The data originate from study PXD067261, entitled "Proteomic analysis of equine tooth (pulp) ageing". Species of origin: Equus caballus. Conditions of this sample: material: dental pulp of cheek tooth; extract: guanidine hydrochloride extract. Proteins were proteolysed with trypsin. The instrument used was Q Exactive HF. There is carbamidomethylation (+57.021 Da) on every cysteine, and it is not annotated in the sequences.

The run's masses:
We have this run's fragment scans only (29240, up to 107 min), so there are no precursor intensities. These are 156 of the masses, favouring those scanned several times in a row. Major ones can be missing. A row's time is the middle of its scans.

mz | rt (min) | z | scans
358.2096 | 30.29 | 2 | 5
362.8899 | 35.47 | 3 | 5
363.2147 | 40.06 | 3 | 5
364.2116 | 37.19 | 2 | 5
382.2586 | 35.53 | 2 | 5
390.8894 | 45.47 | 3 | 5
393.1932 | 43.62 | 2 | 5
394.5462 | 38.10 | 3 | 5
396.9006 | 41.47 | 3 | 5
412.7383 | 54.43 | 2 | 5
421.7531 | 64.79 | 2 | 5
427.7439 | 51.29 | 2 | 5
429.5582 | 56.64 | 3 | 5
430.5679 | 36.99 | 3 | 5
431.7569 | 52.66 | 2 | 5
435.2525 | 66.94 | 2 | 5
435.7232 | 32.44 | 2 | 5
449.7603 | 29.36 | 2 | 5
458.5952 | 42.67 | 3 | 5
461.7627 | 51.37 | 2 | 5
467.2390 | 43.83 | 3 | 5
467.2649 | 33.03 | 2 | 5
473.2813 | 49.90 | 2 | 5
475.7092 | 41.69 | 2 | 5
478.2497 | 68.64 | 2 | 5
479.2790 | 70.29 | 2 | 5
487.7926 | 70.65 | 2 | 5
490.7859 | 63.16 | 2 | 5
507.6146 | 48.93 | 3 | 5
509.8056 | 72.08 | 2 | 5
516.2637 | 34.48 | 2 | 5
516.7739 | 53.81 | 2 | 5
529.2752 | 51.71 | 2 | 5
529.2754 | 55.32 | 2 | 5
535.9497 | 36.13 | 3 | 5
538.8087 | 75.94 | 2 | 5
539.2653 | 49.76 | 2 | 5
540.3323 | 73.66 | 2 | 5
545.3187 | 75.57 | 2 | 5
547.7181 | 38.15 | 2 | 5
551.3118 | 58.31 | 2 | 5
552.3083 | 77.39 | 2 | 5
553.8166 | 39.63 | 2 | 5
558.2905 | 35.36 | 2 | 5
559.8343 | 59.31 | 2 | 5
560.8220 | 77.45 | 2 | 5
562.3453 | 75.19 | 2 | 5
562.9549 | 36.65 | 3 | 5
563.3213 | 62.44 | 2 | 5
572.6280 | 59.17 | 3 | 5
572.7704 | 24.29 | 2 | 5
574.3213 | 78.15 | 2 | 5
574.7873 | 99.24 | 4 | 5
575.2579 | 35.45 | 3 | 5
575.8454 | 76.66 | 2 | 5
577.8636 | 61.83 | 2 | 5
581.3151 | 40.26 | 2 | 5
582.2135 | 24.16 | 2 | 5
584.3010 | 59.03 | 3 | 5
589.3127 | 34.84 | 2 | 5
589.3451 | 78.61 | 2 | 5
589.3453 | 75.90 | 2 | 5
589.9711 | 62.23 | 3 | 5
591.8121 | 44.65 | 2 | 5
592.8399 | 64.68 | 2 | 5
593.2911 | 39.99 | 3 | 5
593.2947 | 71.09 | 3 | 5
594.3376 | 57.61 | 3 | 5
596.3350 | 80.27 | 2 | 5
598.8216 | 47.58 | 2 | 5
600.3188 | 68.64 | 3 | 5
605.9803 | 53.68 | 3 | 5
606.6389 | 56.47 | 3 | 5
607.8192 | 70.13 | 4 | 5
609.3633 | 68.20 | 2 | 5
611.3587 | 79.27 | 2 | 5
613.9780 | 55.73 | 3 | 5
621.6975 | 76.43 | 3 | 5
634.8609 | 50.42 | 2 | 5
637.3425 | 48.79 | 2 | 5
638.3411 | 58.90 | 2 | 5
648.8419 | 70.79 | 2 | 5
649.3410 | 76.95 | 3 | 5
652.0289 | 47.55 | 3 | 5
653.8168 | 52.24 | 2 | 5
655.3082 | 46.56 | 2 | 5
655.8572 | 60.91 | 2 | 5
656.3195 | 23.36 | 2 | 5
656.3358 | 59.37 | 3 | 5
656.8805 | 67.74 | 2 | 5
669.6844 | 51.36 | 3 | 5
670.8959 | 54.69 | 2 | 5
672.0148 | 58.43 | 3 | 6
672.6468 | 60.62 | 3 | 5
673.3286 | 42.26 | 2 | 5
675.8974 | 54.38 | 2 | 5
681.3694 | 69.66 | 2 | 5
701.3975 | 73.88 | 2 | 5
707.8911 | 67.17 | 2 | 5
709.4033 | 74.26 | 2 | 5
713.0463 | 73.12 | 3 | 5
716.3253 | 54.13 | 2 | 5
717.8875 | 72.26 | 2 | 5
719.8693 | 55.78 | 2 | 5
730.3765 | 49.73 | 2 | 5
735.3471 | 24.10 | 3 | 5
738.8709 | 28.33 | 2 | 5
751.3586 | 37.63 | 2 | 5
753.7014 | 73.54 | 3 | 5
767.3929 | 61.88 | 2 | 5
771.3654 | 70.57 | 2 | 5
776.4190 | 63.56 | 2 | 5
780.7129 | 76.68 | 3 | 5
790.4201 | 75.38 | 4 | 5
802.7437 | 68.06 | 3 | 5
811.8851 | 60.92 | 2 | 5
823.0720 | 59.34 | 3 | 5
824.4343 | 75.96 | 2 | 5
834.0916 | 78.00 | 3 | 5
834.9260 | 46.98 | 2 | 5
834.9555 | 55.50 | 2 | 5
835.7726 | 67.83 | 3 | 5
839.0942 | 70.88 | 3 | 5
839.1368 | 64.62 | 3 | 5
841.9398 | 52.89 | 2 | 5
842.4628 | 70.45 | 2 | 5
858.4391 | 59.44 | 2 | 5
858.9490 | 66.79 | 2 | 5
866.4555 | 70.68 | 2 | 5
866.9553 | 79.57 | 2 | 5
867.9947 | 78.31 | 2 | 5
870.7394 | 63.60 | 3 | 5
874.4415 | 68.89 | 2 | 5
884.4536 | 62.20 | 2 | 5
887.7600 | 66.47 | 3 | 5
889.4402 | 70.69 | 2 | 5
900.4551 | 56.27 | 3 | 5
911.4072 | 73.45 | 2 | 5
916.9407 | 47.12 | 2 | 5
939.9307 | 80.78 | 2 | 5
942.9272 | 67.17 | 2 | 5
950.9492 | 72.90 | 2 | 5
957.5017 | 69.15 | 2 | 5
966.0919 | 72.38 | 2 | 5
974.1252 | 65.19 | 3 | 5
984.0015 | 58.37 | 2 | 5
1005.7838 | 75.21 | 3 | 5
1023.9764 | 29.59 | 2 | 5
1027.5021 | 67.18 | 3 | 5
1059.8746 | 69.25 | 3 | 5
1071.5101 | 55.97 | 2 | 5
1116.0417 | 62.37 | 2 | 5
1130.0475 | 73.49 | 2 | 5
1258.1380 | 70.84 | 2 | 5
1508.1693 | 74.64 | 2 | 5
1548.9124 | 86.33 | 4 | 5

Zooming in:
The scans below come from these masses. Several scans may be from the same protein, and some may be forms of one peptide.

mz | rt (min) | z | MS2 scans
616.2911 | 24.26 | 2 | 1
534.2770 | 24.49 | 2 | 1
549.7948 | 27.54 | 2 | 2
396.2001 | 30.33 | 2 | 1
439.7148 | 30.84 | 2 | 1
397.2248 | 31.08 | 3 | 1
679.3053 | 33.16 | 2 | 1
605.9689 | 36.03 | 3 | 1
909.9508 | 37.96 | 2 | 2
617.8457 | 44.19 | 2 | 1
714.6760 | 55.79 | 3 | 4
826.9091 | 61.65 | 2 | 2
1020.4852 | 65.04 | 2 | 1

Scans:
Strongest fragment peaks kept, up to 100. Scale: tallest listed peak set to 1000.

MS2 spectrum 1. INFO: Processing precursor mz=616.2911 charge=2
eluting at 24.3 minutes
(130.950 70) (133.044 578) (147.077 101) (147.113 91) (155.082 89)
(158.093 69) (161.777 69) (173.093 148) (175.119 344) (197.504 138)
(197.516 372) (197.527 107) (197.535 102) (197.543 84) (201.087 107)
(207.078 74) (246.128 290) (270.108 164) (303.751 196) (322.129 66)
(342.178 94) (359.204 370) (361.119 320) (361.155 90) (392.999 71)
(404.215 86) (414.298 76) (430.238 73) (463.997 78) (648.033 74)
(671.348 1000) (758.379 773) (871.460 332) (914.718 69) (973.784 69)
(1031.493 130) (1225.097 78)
Best match: AECLSPSQPSR
Confidence in the match: firm, 99%
Assigned peaks:
175.12	y1
359.20	y3
671.35	y6
758.38	y7
871.46	y8
1031.49	y9
201.09	b2
361.12	b3
158.09	y1-NH3
342.18	y3-NH3
173.09	a2
361.16	internal CLS
133.04	immonium C(cam)

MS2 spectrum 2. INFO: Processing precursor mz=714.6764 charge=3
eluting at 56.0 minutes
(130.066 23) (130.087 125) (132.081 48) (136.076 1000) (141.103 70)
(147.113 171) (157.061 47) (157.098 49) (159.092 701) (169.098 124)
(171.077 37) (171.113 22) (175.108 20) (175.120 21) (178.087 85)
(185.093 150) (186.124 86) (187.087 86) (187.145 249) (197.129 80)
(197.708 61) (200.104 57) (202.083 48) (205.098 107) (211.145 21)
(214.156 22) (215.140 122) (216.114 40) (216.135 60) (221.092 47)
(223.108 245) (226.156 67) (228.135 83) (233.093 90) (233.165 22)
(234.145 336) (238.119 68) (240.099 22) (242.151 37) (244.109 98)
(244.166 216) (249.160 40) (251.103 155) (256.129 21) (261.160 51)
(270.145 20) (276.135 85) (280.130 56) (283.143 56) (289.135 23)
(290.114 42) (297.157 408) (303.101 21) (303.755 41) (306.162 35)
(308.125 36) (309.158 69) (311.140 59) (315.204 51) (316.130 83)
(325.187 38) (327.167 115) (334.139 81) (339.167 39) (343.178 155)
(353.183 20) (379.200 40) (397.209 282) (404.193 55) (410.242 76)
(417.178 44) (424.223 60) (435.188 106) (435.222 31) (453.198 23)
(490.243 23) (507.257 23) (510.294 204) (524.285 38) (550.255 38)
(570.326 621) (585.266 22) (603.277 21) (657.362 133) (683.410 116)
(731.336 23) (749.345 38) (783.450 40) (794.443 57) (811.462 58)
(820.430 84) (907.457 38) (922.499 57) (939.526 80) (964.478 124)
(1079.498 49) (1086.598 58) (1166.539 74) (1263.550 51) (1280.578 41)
Best match: YSTTPAQLNSDGSYFLYSK
Confidence in the match: firm, 99%
Assigned peaks:
147.11	y1
234.15	y2
397.21	y3
510.29	y4
657.36	y5
820.43	y6
907.46	y7
964.48	y8
1079.50	y9
1166.54	y10
1280.58	y11
251.10	b2
453.20	b4
550.26	b5
749.35	b7
130.09	y1-NH3
216.14	y2-H2O
379.20	y3-H2O
1263.55	y11-NH3
233.09	b2-H2O
334.14	b3-H2O
435.19	b4-H2O
603.28	b6-H2O
731.34	b7-H2O
223.11	a2
270.15	internal TPA
290.11	internal GSY-H2O
297.16	internal PAQ
308.13	internal GSY
410.24	internal PAQL
424.22	internal YFL
524.29	internal PAQLN
136.08	immonium Y
Looks chimeric with: VGWFQQIPGTAPK, 2+, precursor 714.89. Ions: b2 157.10, y2 244.17, y3 315.20, b3 343.18, b4 490.24, y6 570.33, y7 683.41, y9 939.53, y10 1086.60

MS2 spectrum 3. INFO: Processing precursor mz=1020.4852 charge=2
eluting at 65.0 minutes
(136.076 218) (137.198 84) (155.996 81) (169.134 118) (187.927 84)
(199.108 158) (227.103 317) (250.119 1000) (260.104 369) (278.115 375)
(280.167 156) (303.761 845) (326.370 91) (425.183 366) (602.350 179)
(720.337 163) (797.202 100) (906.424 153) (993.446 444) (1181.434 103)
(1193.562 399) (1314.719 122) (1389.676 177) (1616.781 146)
Best match: NYFPEPVTVSWNCDALK
Confidence in the match: good, 90%
Assigned peaks:
720.34	y6
906.42	y7
993.45	y8
1193.56	y10
1389.68	y12
278.12	b2
425.18	b3
260.10	b2-H2O
250.12	a2
199.11	internal PE-CO
227.10	internal PE
136.08	immonium Y

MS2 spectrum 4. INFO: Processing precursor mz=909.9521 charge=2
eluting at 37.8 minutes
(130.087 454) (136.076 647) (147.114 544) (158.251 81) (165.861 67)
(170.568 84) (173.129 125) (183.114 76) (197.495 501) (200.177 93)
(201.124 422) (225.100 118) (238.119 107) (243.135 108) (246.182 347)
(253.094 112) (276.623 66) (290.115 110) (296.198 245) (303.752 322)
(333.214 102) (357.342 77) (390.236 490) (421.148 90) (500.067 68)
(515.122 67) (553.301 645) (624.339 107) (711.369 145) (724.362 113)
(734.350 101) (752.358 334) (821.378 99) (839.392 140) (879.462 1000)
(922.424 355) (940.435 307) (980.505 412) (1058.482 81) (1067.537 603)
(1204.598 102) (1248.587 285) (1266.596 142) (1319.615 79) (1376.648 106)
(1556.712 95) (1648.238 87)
Best match: LSLEGDHSTPASAYGSVK
Confidence in the match: firm, 99%
Assigned peaks:
147.11	y1
246.18	y2
333.21	y3
390.24	y4
553.30	y5
624.34	y6
711.37	y7
879.46	y9
980.51	y10
1067.54	y11
1204.60	y12
1319.62	y13
1376.65	y14
201.12	b2
752.36	b7
839.39	b8
940.44	b9
1266.60	b13
130.09	y1-NH3
183.11	b2-H2O
296.20	b3-H2O
734.35	b7-H2O
821.38	b8-H2O
922.42	b9-H2O
1248.59	b13-H2O
173.13	a2
724.36	a7
225.10	internal HS
243.14	internal LE
253.09	internal DH
136.08	immonium Y

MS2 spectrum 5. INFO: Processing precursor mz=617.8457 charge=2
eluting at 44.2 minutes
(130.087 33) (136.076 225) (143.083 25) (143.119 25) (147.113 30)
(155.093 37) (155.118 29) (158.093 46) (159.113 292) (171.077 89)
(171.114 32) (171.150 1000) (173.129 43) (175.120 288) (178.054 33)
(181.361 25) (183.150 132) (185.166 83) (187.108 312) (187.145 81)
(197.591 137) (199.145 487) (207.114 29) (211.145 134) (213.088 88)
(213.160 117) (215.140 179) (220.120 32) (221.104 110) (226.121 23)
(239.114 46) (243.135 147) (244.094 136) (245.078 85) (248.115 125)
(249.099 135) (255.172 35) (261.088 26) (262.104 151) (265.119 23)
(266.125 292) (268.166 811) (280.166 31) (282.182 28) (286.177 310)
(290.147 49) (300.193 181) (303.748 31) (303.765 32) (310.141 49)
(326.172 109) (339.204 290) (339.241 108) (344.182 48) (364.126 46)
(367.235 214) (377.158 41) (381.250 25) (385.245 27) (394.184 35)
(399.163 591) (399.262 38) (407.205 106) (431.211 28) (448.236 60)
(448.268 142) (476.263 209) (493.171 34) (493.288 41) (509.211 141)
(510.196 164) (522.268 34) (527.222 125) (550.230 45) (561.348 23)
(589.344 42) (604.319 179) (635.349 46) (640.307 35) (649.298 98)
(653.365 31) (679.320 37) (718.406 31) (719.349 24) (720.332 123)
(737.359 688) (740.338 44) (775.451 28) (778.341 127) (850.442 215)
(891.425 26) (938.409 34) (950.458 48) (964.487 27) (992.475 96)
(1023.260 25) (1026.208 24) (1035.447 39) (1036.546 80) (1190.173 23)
Best match: VVSVLPIQHQD
Confidence in the match: firm, 99%
Assigned peaks:
262.10	y2
399.16	y3
527.22	y4
640.31	y5
737.36	y6
850.44	y7
1036.55	y9
199.15	b2
286.18	b3
385.25	b4
244.09	y2-H2O
245.08	y2-NH3
509.21	y4-H2O
510.20	y4-NH3
719.35	y6-H2O
720.33	y6-NH3
268.17	b3-H2O
367.24	b4-H2O
171.15	a2
159.11	internal VS-CO
183.15	internal LP-CO
185.17	internal VL-CO
187.11	internal VS
211.15	internal LP
213.16	internal VL
266.13	internal QH
282.18	internal SVL-H2O
300.19	internal SVL
339.20	internal PIQ
394.18	internal QHQ
399.26	internal VSVL
476.26	internal PIQH
604.32	internal PIQHQ

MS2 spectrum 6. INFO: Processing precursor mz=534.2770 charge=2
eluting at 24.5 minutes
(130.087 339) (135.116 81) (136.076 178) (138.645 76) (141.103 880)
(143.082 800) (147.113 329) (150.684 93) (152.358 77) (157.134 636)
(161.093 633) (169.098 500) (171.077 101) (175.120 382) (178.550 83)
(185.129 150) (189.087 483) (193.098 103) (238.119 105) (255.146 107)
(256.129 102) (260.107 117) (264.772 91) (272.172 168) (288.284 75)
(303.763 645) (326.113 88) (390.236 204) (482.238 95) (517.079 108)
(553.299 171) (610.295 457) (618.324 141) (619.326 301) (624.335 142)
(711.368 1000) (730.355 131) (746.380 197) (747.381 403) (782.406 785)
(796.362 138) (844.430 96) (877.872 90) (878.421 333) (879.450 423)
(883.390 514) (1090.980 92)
Against scan 4, this peptide measures about 751.35 Da lighter. The peaks in common include scan 4's y1, y4, y5, y6, y7 and y9. Moved by the same mass: scan 4's b9 to 189.09 (b2 here).
Best match: STPASAYGSVK
Confidence in the match: good, 90%
Assigned peaks:
147.11	y1
390.24	y4
553.30	y5
624.34	y6
711.37	y7
782.41	y8
879.45	y9
189.09	b2
130.09	y1-NH3
482.24	y10-NH3²⁺
171.08	b2-H2O
161.09	a2
238.12	internal PAS-H2O
256.13	internal PAS
136.08	immonium Y

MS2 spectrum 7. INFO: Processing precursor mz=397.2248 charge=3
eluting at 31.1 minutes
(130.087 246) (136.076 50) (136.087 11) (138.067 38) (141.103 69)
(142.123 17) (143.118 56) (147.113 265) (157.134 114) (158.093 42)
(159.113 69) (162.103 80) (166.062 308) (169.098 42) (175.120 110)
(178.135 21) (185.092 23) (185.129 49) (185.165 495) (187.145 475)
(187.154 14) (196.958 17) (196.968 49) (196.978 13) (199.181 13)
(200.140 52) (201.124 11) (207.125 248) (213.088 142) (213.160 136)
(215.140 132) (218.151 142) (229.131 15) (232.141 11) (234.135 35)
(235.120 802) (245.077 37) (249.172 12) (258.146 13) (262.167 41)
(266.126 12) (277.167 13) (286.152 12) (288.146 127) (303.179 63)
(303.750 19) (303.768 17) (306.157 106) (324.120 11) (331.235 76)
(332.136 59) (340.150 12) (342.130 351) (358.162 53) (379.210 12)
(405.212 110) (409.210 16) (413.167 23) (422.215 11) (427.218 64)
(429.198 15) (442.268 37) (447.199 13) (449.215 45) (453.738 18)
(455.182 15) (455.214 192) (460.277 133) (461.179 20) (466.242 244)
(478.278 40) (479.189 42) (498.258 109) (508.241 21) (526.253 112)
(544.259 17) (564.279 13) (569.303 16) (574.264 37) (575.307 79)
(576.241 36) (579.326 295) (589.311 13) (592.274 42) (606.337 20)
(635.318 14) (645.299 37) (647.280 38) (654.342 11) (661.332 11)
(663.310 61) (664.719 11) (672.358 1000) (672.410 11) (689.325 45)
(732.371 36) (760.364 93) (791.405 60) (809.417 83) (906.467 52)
Best match: VLAPHPDELAK
Confidence in the match: firm, 99%
Assigned peaks:
147.11	y1
218.15	y2
331.24	y3
460.28	y4
575.31	y5
672.36	y6
809.42	y7
405.21	y7²⁺
906.47	y8
453.74	y8²⁺
213.16	b2
130.09	y1-NH3
200.14	y2-H2O
201.12	y2-NH3
442.27	y4-H2O
654.34	y6-H2O
791.41	y7-H2O
185.17	a2
306.16	internal APH
324.12	internal PDE-H2O
340.15	internal DEL-H2O
342.13	internal PDE
358.16	internal DEL
429.20	internal DELA
447.20	internal PHPD
455.21	internal PDEL
479.19	internal HPDE
526.25	internal PDELA
576.24	internal PHPDE
689.33	internal PHPDEL

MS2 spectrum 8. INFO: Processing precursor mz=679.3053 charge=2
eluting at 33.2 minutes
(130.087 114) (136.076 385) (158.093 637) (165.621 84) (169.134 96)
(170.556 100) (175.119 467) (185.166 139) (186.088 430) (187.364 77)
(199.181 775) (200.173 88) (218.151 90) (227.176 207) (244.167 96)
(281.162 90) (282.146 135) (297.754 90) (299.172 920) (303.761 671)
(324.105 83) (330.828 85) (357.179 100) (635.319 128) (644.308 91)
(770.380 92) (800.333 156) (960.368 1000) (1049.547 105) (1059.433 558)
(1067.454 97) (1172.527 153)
Best match: NALVCTCYGGSR
Confidence in the match: good, 90%
Assigned peaks:
175.12	y1
800.33	y7
960.37	y8
1059.43	y9
1172.53	y10
186.09	b2
299.17	b3
281.16	b3-H2O
282.15	b3-NH3
158.09	a2
136.08	immonium Y

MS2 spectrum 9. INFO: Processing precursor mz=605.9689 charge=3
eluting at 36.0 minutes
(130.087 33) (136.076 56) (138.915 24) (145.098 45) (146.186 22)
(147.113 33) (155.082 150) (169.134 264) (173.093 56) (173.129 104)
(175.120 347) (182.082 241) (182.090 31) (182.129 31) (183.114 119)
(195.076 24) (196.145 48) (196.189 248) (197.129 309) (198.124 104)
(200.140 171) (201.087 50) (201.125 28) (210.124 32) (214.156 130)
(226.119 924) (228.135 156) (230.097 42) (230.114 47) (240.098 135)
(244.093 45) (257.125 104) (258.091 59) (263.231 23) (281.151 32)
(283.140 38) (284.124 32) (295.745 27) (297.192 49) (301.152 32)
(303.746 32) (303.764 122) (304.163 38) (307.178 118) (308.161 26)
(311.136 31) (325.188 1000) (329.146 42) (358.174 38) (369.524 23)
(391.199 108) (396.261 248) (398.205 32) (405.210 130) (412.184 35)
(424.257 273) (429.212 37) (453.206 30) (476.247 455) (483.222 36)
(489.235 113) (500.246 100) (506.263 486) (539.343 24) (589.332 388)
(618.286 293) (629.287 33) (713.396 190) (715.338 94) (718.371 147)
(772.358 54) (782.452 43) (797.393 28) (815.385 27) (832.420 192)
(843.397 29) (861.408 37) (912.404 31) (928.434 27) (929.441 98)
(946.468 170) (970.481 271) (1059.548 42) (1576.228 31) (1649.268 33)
Best match: ATQQAEQLNNELATER
Confidence in the match: firm, 99%
Assigned peaks:
175.12	y1
304.16	y2
405.21	y3
476.25	y4
589.33	y5
718.37	y6
832.42	y7
946.47	y8
1059.55	y9
173.09	b2
301.15	b3
429.21	b4
500.25	b5
629.29	b6
230.11	y4-NH3²⁺
815.39	y7-NH3
929.44	y8-NH3
155.08	b2-H2O
283.14	b3-H2O
284.12	b3-NH3
412.18	b4-NH3
483.22	b5-NH3
145.10	a2
311.14	internal QAE-H2O
329.15	internal QAE
358.17	internal TQQ

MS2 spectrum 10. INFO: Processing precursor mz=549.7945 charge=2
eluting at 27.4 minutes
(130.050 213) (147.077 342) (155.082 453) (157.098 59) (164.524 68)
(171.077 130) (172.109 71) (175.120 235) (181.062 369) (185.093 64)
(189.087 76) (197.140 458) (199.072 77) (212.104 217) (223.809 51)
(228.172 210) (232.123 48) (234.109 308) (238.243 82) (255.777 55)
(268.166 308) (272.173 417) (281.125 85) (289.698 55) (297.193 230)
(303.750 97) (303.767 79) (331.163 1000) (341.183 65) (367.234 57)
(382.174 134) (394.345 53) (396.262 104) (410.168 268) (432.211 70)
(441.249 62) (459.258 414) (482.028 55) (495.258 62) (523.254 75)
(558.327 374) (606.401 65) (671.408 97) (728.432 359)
Best match: ESGPGLVKPSQ
Confidence in the match: firm, 99%
Assigned peaks:
147.08	y1
234.11	y2
331.16	y3
459.26	y4
558.33	y5
671.41	y6
728.43	y7
130.05	y1-NH3
441.25	y4-H2O
199.07	b2-H2O
410.17	b5-H2O
523.25	b6-H2O
189.09	a2
155.08	internal GP
157.10	internal PS-CO
185.09	internal PS
212.10	internal GPG
228.17	internal VK
268.17	internal PGL
367.23	internal PGLV

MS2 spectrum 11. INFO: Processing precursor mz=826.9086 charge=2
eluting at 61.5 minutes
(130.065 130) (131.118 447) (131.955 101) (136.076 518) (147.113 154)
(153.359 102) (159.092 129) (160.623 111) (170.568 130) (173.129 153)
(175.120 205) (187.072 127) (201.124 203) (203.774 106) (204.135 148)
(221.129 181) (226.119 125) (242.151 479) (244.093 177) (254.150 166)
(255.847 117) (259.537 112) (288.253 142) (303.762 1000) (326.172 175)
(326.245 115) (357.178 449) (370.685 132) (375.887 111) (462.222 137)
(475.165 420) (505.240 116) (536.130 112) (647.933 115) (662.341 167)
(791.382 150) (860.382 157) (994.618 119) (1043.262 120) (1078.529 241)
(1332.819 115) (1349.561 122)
Best match: LQDFASTVESLEEGK
Confidence in the match: firm, 99%
Assigned peaks:
147.11	y1
204.14	y2
462.22	y4
662.34	y6
791.38	y7
1078.53	y10
242.15	b2
357.18	b3

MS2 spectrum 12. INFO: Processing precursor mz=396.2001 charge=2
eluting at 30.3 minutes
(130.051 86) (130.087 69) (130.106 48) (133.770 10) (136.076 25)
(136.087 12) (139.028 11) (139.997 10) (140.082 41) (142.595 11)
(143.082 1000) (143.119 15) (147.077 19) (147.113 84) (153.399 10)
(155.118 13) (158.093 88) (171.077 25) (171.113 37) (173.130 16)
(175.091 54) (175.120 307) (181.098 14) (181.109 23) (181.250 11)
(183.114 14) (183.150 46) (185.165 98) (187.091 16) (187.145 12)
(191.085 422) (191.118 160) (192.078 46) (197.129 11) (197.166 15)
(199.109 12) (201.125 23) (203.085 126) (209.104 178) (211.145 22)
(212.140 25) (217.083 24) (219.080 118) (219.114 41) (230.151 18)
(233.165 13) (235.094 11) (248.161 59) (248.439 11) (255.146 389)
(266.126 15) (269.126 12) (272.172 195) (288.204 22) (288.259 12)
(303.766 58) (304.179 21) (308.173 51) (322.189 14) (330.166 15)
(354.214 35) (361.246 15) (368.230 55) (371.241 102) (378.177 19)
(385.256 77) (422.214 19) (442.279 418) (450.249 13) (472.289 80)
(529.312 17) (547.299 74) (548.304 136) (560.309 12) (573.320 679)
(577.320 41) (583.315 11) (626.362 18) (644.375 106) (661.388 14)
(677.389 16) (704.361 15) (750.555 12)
Best match: SMMAVPR
Confidence in the match: firm, 99%
Assigned peaks:
175.12	y1
272.17	y2
371.24	y3
442.28	y4
573.32	y5
704.36	y6
219.08	b2
158.09	y1-NH3
255.15	y2-NH3
354.21	y3-NH3
191.09	a2
143.12	internal AV-CO
171.11	internal AV
175.09	internal MA-CO
197.13	internal VP
203.09	internal MA

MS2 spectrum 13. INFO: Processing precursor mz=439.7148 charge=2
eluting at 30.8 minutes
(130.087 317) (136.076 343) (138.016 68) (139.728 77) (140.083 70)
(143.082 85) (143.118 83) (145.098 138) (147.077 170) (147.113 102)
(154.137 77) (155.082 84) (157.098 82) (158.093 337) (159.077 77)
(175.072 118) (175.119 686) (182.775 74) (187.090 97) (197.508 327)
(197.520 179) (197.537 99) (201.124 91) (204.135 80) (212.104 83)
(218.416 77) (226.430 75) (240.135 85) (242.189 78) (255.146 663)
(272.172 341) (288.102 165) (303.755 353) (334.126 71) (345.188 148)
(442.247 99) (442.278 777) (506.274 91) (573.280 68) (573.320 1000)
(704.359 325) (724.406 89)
Relative to scan 12, the neutral mass is about 87.03 Da heavier. Shared peaks include that scan's y1, y2, y4, y5 and y6.
Best match: SSMMAVPR
Confidence in the match: firm, 99%
Assigned peaks:
175.12	y1
272.17	y2
442.28	y4
573.32	y5
704.36	y6
175.07	b2
158.09	y1-NH3
255.15	y2-NH3
288.10	b3-H2O
147.08	a2
334.13	internal MMA

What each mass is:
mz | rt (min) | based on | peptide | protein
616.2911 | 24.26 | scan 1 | AECLSPSQPSR | NID1
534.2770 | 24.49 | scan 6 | STPASAYGSVK | ANXA2
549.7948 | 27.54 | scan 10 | ESGPGLVKPSQ | IGHM
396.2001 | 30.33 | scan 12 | SMMAVPR | IGHM
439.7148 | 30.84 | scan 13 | SSMMAVPR | IGHM
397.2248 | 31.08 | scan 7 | VLAPHPDELAK | IGHM
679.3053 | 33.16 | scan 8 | NALVCTCYGGSR | FN1
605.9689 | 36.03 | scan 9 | ATQQAEQLNNELATER | MYH11
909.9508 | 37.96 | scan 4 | LSLEGDHSTPASAYGSVK | ANXA2
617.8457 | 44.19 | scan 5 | VVSVLPIQHQD | IGHM
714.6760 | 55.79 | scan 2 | YSTTPAQLNSDGSYFLYSK | IGHM
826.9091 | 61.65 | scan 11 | LQDFASTVESLEEGK | MYH11
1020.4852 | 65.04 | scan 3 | NYFPEPVTVSWNCDALK | IGHM

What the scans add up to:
- Scans 2, 3, 5, 7, 10, 12 and 13: 7 peptides of Immunoglobulin heavy constant mu (IGHM, H9GZQ9). These scans cover residues 25-35, 160-176, 195-202, 309-319, 357-367 and 400-418 of its 525 residues.
- Scans 4 and 6: 2 peptides of Annexin (ANXA2, A0A9L0RJG1). These scans cover residues 67-84 of its 395 residues.
- Scans 9 and 11: 2 peptides of Myosin-11 (MYH11, A0A9L0S090). These scans cover residues 1380-1394 and 1762-1777 of its 1967 residues.